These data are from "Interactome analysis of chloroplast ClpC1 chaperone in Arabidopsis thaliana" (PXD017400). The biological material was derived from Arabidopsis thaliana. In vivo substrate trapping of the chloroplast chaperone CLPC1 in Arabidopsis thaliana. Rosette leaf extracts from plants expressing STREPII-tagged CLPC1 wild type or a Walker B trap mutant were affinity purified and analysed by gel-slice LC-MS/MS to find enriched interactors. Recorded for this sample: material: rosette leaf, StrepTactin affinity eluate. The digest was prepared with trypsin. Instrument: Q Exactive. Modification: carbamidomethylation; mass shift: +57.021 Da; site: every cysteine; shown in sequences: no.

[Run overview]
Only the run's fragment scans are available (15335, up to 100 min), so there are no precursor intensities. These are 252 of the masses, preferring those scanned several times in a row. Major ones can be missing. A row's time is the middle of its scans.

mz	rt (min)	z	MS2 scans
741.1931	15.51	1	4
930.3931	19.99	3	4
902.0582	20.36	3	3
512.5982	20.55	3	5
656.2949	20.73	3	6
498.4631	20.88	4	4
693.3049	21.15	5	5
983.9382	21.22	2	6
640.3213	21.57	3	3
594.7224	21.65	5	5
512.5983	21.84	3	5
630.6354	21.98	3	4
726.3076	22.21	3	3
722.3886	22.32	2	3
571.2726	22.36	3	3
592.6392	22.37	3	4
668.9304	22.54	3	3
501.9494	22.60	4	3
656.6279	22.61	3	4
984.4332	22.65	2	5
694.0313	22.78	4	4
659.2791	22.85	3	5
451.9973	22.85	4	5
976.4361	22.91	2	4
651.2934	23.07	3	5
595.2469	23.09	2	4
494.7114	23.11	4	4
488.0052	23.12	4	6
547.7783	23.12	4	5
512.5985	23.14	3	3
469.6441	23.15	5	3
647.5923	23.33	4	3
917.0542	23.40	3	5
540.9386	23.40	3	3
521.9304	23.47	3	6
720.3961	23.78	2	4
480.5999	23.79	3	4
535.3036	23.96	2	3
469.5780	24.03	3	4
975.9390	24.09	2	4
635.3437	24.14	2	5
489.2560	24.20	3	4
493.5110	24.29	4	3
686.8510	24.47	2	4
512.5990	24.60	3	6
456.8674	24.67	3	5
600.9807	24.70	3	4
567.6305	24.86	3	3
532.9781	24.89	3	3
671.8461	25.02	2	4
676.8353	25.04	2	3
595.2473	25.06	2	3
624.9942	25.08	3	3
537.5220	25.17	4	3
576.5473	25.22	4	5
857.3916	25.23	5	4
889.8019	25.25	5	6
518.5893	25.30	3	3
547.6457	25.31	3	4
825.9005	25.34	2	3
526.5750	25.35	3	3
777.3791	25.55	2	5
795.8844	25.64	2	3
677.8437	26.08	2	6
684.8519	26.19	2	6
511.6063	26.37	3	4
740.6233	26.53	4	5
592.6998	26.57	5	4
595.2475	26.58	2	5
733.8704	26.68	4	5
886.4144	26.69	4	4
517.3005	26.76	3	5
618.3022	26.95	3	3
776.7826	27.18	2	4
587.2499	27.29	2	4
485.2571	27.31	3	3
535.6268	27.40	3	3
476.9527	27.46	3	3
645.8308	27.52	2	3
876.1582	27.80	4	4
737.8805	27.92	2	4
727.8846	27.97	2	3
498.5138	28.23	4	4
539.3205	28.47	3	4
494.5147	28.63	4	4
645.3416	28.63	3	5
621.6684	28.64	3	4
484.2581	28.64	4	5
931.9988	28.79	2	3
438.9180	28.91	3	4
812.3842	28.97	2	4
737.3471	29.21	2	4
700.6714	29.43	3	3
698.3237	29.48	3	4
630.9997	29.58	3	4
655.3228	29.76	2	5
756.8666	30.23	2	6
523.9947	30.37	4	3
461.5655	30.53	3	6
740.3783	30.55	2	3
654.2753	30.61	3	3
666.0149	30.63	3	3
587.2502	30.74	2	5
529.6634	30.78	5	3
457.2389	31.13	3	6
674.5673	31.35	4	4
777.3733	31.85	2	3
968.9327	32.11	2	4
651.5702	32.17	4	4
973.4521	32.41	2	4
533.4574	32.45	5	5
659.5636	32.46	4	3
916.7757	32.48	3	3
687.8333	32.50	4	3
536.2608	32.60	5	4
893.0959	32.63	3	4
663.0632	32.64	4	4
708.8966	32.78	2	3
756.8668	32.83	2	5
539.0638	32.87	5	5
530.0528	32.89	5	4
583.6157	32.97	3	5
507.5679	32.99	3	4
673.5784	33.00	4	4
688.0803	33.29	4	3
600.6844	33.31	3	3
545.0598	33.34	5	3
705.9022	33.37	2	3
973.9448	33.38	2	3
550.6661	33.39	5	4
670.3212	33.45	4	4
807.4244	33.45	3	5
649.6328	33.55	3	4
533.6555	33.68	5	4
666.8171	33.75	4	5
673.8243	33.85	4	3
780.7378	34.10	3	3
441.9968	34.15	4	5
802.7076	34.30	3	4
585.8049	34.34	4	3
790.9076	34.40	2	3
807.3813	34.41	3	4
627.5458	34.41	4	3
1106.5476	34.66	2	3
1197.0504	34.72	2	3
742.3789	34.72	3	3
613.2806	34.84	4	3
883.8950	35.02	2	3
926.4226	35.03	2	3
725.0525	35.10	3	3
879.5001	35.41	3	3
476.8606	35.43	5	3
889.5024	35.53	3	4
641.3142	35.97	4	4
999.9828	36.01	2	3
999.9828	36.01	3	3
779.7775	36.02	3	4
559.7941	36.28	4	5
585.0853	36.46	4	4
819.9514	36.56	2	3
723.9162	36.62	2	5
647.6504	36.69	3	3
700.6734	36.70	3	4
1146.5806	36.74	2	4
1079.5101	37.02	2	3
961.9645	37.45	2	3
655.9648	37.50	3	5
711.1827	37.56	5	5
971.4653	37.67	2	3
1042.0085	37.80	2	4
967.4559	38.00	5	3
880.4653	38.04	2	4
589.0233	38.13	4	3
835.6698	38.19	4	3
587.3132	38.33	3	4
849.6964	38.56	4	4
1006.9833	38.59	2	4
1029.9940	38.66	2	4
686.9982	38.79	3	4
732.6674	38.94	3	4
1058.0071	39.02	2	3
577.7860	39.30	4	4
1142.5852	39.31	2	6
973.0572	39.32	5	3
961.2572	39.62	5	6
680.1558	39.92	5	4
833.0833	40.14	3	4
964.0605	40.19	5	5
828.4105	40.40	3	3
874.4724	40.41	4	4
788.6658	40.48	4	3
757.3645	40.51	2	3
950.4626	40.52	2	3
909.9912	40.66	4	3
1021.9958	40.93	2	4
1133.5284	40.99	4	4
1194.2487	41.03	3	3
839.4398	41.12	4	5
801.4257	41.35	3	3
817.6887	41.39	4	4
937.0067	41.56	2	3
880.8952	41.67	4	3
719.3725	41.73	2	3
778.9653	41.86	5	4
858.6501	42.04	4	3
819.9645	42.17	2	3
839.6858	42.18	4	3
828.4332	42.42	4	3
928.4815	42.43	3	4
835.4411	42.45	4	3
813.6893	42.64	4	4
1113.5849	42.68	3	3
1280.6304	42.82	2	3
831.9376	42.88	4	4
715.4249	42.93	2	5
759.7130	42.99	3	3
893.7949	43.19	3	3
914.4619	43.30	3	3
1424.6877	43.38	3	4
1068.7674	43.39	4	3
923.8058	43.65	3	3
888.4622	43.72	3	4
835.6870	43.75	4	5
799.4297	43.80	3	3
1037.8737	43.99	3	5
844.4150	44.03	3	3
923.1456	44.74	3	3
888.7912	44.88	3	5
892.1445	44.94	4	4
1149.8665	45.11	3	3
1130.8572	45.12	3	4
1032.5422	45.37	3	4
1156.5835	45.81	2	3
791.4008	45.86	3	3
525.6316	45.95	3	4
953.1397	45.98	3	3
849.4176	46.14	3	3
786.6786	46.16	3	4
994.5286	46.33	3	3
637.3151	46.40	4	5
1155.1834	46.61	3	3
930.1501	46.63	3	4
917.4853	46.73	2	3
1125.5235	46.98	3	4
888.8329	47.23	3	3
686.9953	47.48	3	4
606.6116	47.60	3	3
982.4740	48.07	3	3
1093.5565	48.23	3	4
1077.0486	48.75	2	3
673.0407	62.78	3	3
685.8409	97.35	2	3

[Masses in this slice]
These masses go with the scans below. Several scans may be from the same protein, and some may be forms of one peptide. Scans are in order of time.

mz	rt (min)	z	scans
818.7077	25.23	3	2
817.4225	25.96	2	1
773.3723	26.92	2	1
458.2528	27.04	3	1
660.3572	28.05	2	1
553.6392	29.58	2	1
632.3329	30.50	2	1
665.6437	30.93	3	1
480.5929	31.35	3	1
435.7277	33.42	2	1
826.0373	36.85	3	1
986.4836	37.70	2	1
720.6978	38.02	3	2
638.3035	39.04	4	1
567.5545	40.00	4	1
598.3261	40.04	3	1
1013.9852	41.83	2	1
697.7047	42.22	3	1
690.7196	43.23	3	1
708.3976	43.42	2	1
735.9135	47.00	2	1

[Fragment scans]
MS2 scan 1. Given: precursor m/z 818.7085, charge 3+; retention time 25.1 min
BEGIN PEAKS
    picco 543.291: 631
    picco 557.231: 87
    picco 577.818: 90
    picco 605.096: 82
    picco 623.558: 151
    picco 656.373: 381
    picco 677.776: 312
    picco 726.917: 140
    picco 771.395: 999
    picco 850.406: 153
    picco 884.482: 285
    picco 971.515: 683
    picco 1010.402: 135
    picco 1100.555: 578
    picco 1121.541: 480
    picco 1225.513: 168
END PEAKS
Proposed sequence: ISYKDDQCTNEESIDIGNQPK (good)
Peak labels: y5 (543.291), y6 (656.373), b11^2 (677.776), y7 (771.395), b7 (850.406), y8 (884.482), y9 (971.515), y10 (1100.555), b10 (1225.513)

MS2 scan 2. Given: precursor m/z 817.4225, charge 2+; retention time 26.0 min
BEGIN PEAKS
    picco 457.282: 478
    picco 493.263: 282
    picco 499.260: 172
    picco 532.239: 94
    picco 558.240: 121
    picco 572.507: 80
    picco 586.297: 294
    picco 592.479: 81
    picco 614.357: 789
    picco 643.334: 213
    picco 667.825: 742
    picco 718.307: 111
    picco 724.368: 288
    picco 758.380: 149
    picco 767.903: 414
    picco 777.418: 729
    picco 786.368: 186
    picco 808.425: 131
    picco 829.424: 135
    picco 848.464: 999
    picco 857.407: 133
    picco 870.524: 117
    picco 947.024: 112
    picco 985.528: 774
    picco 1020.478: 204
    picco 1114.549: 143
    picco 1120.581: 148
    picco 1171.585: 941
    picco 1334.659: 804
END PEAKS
Proposed sequence: VSIYGEHAYPATVAR (firm)
Peak labels: y9^2 (493.263), y11^2 (586.297), y6 (614.357), y12^2 (667.825), y13^2 (724.368), a7 (758.380), y7 (777.418), b7 (786.368), prec-H2O^2 (808.425), y8 (848.464), b8 (857.407), y9 (985.528), b9 (1020.478), y10 (1114.549), y11 (1171.585), y12 (1334.659)

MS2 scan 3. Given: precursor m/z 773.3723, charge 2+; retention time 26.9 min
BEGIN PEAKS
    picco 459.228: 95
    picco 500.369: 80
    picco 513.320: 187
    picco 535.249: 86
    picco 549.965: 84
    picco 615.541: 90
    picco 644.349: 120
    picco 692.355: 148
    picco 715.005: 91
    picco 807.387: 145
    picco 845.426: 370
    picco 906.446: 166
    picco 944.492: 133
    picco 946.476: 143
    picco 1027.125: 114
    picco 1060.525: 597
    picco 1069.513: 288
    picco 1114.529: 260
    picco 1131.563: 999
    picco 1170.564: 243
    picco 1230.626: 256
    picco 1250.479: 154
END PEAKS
Proposed sequence: FDITYVDTNSDKK (good)
Peak labels: b4-H2O (459.228), y6 (692.355), y7 (807.387), y8 (906.446), y9 (1069.513), y10 (1170.564)

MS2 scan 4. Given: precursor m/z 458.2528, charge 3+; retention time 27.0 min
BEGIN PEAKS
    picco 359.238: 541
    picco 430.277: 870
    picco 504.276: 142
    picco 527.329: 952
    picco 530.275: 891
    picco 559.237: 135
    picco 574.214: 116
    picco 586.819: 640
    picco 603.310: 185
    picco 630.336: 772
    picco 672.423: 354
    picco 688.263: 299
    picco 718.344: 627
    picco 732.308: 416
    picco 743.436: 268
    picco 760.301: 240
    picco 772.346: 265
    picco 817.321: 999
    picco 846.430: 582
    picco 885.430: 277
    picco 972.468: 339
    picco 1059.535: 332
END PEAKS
Proposed sequence: LSLGGVKDEADIR (firm)
Peak labels: b6 (527.329), y10^2 (530.275), y11^2 (586.819), y5 (603.310), y12^2 (630.336), y6 (718.344), y7 (846.430), y10 (1059.535)

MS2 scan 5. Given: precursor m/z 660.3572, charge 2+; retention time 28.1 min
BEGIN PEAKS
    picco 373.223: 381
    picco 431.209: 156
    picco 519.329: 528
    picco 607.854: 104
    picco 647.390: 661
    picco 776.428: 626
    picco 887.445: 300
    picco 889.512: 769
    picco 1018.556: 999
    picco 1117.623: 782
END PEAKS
Proposed sequence: AMVELEGAPFKK (firm)
Peak labels: int(PFK) (373.223), y4 (519.329), y6 (647.390), y7 (776.428), y8 (889.512), y9 (1018.556), y10 (1117.623)

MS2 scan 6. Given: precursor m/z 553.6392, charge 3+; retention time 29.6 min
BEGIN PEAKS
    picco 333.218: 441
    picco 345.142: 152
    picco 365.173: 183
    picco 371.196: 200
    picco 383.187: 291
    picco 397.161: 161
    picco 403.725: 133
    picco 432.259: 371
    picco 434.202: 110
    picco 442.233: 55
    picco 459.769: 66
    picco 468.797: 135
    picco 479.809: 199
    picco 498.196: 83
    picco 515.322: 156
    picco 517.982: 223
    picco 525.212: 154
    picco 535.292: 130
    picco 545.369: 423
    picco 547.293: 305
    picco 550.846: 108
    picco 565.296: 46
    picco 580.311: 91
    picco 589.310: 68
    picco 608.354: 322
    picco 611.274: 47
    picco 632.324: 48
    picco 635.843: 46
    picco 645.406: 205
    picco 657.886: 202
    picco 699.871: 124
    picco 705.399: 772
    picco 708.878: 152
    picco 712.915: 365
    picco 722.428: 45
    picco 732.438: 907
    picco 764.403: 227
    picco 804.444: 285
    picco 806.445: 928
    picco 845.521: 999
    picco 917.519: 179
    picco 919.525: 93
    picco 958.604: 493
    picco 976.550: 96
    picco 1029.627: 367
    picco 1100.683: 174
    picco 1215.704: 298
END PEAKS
Proposed sequence: SEQVDAALLSTQLKR (firm)
Peak labels: b3 (345.142), y8^2 (479.809), y9^2 (515.322), y10^2 (550.846), y11^2 (608.354), y5 (645.406), y12^2 (657.886), y13-H2O^2 (712.915), y6 (732.438), y7 (845.521), y8 (958.604), y9 (1029.627), y10 (1100.683), y11 (1215.704)

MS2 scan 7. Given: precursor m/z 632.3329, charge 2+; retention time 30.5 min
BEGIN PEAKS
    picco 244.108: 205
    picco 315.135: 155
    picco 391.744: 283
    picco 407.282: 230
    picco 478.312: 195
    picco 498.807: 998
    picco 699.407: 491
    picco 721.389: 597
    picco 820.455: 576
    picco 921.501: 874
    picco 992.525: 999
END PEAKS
Proposed sequence: GDVATVNEAFLK (good)
Peak labels: y6 (721.389), y7 (820.455), y8 (921.501), y9 (992.525)

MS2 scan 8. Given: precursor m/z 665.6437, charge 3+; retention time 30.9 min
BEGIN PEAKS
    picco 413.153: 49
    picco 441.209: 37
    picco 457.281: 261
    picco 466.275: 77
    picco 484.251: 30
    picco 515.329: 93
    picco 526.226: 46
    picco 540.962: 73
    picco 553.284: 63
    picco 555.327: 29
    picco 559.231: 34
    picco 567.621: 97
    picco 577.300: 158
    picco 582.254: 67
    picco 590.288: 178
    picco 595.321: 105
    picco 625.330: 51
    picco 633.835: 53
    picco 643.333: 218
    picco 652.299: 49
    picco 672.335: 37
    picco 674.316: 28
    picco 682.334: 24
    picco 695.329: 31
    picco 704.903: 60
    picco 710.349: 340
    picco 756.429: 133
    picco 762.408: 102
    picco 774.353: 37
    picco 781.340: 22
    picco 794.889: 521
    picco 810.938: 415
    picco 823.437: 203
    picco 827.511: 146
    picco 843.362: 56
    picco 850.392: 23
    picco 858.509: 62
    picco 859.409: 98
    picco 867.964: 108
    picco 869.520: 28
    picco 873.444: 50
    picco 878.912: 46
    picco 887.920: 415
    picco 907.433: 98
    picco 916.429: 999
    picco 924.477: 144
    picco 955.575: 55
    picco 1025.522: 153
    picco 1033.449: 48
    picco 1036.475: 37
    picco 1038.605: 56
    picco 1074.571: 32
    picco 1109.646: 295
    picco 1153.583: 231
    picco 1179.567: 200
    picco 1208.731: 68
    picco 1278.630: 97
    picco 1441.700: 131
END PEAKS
Proposed sequence: YGGEFYVPRDEEFSTAK (firm)
Peak labels: y10^2 (590.288), y6 (682.334), y13^2 (794.889), y14^2 (859.409), y15-H2O^2 (878.912), y15^2 (887.920), y16-H2O^2 (907.433), y16^2 (916.429), y10 (1179.567), y11 (1278.630), y12 (1441.700)

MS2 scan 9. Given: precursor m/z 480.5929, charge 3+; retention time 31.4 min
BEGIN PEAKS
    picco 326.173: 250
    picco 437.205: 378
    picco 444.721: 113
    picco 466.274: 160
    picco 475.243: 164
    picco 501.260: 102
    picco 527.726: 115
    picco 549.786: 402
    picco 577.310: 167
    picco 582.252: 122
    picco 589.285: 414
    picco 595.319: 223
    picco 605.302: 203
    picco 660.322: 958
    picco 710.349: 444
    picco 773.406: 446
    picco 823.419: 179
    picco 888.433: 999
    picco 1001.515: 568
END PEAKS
Proposed sequence: LVEPLDIANYHR (firm)
Peak labels: int(VEP) (326.173), y7^2 (444.721), y3 (475.243), y8^2 (501.260), y9^2 (549.786), y4 (589.285), y10-H2O^2 (605.302), y5 (660.322), y6 (773.406), y7 (888.433), y8 (1001.515)

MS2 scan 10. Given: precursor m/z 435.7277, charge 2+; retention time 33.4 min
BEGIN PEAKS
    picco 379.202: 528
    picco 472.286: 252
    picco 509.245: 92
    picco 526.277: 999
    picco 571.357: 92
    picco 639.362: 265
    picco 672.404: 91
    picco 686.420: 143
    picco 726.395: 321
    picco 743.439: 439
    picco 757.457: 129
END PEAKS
Proposed sequence: GSSLFGFR (firm)
Peak labels: y3 (379.202), y4-NH3 (509.245), y4 (526.277), y5 (639.362), y6 (726.395)

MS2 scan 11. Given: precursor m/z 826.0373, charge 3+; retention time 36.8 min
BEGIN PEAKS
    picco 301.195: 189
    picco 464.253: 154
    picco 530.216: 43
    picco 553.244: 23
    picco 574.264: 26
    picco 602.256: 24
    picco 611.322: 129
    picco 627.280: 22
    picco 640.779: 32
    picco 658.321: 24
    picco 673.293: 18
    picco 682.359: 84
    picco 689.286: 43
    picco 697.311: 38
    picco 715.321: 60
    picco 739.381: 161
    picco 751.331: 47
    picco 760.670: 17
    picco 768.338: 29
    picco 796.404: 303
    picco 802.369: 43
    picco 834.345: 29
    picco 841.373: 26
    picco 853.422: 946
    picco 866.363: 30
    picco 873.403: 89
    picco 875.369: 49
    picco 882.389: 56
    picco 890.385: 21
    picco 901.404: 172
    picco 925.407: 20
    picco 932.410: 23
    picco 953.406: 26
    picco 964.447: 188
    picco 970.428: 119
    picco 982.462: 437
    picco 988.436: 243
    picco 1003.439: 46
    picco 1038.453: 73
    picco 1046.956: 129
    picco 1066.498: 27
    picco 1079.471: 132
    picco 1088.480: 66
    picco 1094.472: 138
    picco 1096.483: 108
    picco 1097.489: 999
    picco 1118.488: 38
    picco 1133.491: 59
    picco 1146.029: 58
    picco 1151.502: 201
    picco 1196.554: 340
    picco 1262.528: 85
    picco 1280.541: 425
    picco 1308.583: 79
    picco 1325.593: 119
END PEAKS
Proposed sequence: DALDDKGWSYEVDEGGGAFYGPK (firm)
Peak labels: y4 (464.253), b5 (530.216), y5 (611.322), b11^2 (640.779), y6 (682.359), b7-H2O (697.311), b7 (715.321), y7 (739.381), y8 (796.404), y9 (853.422), b8 (901.404), y10-H2O (964.447), b9-H2O (970.428), y10 (982.462), b9 (988.436), y11-H2O (1079.471), b20^2 (1088.480), y11 (1097.489), b10-H2O (1133.491), b10 (1151.502), y12 (1196.554), b11-H2O (1262.528), b11 (1280.541), y13-NH3 (1308.583), y13 (1325.593)

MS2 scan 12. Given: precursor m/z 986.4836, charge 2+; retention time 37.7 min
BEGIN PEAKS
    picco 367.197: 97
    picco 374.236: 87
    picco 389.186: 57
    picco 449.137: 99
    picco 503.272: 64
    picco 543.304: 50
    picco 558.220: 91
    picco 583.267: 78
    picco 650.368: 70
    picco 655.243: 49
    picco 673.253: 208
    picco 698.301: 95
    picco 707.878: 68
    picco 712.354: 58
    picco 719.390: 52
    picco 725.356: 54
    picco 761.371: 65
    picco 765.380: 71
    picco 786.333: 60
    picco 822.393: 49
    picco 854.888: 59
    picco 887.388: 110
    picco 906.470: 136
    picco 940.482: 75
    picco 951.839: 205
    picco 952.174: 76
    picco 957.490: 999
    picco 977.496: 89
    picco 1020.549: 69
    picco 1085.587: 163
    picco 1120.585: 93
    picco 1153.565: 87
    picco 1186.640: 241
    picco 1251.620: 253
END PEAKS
Proposed sequence: (-17.03)-QLSMDDLTKPVEEENIK (firm)
Peak labels: y3 (374.236), int(SMDD) (449.137), y9^2 (543.304), b5 (558.220), y11^2 (650.368), b6-H2O (655.243), b6 (673.253), int(PVEEEN) (698.301), y12^2 (707.878), y6 (761.371), y13^2 (765.380), b7 (786.333), y14-NH3^2 (822.393), b8 (887.388), y8 (957.490), prec-H2O^2 (977.496), y9 (1085.587), y10 (1186.640)

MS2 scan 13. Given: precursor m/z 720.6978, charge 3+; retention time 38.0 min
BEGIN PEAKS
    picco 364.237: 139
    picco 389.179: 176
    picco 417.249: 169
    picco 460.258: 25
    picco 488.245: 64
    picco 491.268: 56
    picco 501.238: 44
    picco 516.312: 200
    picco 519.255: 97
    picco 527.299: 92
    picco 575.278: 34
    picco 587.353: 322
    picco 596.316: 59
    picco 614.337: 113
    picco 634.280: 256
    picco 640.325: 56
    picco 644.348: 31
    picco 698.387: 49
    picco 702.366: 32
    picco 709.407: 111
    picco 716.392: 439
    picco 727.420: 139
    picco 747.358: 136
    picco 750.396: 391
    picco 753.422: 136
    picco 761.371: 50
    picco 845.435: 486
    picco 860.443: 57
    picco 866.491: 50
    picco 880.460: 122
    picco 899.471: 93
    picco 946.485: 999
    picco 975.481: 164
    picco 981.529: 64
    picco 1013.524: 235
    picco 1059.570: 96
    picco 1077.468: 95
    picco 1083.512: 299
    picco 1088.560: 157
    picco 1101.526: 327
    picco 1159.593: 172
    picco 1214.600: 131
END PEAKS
Proposed sequence: LHLYSIN(+0.98)GDSLTEEAVLER (good)
Peak labels: b3 (364.237), y3 (417.249), y4 (516.312), b4 (527.299), y5 (587.353), b5-H2O (596.316), b5 (614.337), y6-H2O (698.387), b6-H2O (709.407), y6 (716.392), b6 (727.420), y7 (845.435), b8 (899.471), y8 (946.485), y9 (1059.570), b10-H2O (1083.512), b10 (1101.526), b11 (1214.600)

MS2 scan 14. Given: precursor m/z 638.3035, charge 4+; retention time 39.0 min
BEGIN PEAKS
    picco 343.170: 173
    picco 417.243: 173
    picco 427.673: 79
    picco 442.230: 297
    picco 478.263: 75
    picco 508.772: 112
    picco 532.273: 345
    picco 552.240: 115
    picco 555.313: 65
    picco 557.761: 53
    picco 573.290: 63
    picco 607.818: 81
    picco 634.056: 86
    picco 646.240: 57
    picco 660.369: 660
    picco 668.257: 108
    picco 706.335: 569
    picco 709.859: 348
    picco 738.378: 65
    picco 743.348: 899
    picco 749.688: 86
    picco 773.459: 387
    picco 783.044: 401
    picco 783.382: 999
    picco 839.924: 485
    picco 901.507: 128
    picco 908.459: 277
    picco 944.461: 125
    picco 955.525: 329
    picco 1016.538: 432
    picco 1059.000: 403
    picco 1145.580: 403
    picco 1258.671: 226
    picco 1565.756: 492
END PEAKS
Proposed sequence: GFTQDDAHIFCLEDQIKDEIR (firm)
Peak labels: y3 (417.243), b8-H2O^2 (427.673), y8^2 (508.772), y4 (532.273), b10-H2O^2 (557.761), y9^2 (573.290), prec-NH3^4 (634.056), b6-H2O (646.240), y5 (660.369), y17^3 (706.335), y11^2 (709.859), y6 (773.459), y12^2 (783.382), y13^2 (839.924), y7 (901.507), y14^2 (908.459), y8 (1016.538), y17^2 (1059.000), y9 (1145.580), y10 (1258.671), y12 (1565.756)

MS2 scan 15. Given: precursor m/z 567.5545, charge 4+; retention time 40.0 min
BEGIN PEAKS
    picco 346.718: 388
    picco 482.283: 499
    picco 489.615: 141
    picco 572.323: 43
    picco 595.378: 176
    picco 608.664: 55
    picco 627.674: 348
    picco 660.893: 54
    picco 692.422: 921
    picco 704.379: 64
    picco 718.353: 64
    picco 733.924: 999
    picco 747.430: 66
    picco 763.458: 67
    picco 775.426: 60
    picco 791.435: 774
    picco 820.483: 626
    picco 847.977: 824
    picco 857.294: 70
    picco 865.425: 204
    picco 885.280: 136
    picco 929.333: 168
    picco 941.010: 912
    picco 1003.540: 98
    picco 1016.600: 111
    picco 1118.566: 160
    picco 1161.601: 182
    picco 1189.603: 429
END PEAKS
Proposed sequence: DGTIGELDFRFPVGAPIHGIR (firm)
Peak labels: y6^2 (346.718), y4 (482.283), y13^3 (489.615), y16^3 (608.664), y17^3 (627.674), y6 (692.422), y13^2 (733.924), y7 (763.458), y14^2 (791.435), y8 (820.483), y15^2 (847.977), y17^2 (941.010), y10 (1016.600)

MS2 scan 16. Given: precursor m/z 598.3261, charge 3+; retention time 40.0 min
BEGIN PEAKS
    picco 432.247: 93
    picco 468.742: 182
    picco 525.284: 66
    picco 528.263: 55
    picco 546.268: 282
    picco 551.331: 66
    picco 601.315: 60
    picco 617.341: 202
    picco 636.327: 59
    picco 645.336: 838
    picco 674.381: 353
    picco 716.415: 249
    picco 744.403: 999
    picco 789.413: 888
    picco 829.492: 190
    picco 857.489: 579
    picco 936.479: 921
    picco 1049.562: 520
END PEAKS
Proposed sequence: no peptide assigned

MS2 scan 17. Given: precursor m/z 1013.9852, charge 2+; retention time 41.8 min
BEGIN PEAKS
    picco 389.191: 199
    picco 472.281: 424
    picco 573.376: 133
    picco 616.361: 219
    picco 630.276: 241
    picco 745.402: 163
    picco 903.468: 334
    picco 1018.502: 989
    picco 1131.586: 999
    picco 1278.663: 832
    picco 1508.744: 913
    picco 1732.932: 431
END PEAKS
Proposed sequence: LTSGCTEFIDSAENILEK (good)
Peak labels: y5 (616.361), y6 (745.402), y8 (903.468), y9 (1018.502), y10 (1131.586), y11 (1278.663), y13 (1508.744)

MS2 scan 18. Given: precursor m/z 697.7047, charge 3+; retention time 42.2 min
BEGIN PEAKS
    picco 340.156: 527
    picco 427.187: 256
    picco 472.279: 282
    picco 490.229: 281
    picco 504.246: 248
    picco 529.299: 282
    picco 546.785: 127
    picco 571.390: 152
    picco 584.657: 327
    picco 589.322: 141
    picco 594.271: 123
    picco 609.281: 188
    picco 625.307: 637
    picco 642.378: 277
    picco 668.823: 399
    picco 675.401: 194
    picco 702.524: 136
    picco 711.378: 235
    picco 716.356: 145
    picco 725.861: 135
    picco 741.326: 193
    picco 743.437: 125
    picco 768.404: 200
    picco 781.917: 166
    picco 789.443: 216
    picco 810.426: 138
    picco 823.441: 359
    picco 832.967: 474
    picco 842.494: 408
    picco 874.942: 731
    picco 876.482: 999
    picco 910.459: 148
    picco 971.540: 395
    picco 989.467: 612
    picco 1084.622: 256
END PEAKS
Proposed sequence: (-17.03)-QEVSSIDKHLESLIGEVPK (firm)
Peak labels: b3 (340.156), b4 (427.187), y4 (472.279), b9^2 (504.246), y5 (529.299), y16^3 (584.657), b6-H2O (609.281), b11^2 (625.307), y6 (642.378), b12^2 (668.823), y12^2 (675.401), b13-H2O^2 (716.356), b14^2 (781.917), y14^2 (789.443), b15^2 (810.426), y15^2 (832.967), y8 (842.494), b16^2 (874.942), y16^2 (876.482), y9 (971.540), b9-H2O (989.467), y10 (1084.622)

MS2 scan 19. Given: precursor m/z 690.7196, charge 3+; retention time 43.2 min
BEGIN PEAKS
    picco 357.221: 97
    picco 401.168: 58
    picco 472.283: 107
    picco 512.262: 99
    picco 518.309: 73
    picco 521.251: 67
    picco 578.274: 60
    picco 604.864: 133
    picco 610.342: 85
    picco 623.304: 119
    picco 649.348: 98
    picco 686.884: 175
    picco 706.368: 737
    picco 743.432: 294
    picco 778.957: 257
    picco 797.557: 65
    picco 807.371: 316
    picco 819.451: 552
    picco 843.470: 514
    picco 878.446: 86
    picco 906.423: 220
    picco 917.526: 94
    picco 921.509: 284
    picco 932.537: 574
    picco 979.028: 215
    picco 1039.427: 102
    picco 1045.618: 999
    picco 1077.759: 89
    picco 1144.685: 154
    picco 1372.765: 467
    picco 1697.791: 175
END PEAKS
Proposed sequence: IDGVEALNNVLLIGMTNRK (firm)
Peak labels: int(DGVE) (401.168), y4 (518.309), y5 (649.348), y12^2 (686.884), y6 (706.368), y13^2 (743.432), y14^2 (778.957), y7 (819.451), y15^2 (843.470), y17^2 (921.509), y8 (932.537), y18^2 (979.028), y9 (1045.618), y10 (1144.685), y12 (1372.765)

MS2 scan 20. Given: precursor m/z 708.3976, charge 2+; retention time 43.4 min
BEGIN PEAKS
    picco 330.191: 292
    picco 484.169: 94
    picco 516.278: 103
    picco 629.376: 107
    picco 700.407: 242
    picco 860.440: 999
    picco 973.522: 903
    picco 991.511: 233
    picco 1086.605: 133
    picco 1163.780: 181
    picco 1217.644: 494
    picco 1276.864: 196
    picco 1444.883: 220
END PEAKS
Proposed sequence: VVMLLCALNNIR (firm)
Peak labels: y5 (629.376), y6 (700.407), y7 (860.440), y8 (973.522), y9 (1086.605), y10 (1217.644)

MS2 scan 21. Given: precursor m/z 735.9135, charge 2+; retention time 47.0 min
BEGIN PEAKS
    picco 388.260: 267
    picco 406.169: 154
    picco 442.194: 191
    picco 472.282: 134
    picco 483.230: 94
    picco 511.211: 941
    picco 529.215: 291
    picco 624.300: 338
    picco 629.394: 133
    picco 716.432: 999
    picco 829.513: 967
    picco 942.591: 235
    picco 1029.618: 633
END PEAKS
Proposed sequence: (-17.03)-QTTQSLLSQLLQK (firm)
Peak labels: y3 (388.260), b4 (442.194), b5-H2O (511.211), b5 (529.215), b6-H2O (624.300), y5 (629.394), y6 (716.432), y7 (829.513), y8 (942.591), y9 (1029.618)

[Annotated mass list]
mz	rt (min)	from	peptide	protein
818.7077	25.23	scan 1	ISYKDDQCTNEESIDIGNQPK	AIP1-2
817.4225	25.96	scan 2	VSIYGEHAYPATVAR	AIP1-2
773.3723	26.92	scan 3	FDITYVDTNSDKK	EMB2761
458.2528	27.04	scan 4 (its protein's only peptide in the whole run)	LSLGGVKDEADIR	LON2 (rests on one peptide)
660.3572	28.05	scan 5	AMVELEGAPFKK	PFP-BETA2 (or a close relative)
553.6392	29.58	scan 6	SEQVDAALLSTQLKR	NSF
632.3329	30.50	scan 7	GDVATVNEAFLK	EDS1
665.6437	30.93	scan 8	YGGEFYVPRDEEFSTAK	LOX2
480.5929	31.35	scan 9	LVEPLDIANYHR	EDS1
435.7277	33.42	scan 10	GSSLFGFR	PFP-BETA2
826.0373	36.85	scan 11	DALDDKGWSYEVDEGGGAFYGPK	EMB2761
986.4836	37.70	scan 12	(-17.03)-QLSMDDLTKPVEEENIK	NSF
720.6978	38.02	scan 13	LHLYSIN(+0.98)GDSLTEEAVLER	AIP1-2
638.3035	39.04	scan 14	GFTQDDAHIFCLEDQIKDEIR	EMB2761
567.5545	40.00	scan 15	DGTIGELDFRFPVGAPIHGIR	ZDS1
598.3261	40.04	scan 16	unknown	-
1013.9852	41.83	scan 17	LTSGCTEFIDSAENILEK	COG8
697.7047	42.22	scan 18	(-17.03)-QEVSSIDKHLESLIGEVPK	COG8
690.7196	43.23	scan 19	IDGVEALNNVLLIGMTNRK	NSF
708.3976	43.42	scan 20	VVMLLCALNNIR	At4g26870
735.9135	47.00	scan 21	(-17.03)-QTTQSLLSQLLQK	COG8

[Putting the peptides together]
- Scans 1, 2 and 13: 3 peptides of Actin-interacting protein 1-2 (AIP1-2, Q9LV35). These scans cover residues 49-63, 392-412 and 471-489 of its 609 residues.
- Scans 3, 11 and 14: 3 peptides of Threonine--tRNA ligase, chloroplastic/mitochondrial 2 (EMB2761, F4IFC5). These scans cover residues 391-411, 456-478 and 506-518 of its 650 residues.
- Scans 5 and 10: 2 peptides of Pyrophosphate--fructose 6-phosphate 1-phosphotransferase subunit beta 2 (PFP-BETA2, F4JGR5). These scans cover residues 129-136 and 516-527 of its 569 residues. 1 of the peptides could also come from a close relative.
- Scans 6, 12 and 19: 3 peptides of Vesicle-fusing ATPase (NSF, Q9M0Y8). These scans cover residues 116-130, 355-373 and 453-469 of its 742 residues.
- Scans 7 and 9: 2 peptides of Protein EDS1 (EDS1, Q9SU72). These scans cover residues 80-91 and 464-475 of its 623 residues.
- Scans 17, 18 and 21: 3 peptides of Conserved oligomeric Golgi complex subunit 8 (COG8, Q84K25). These scans cover residues 81-117 and 182-194 of its 569 residues.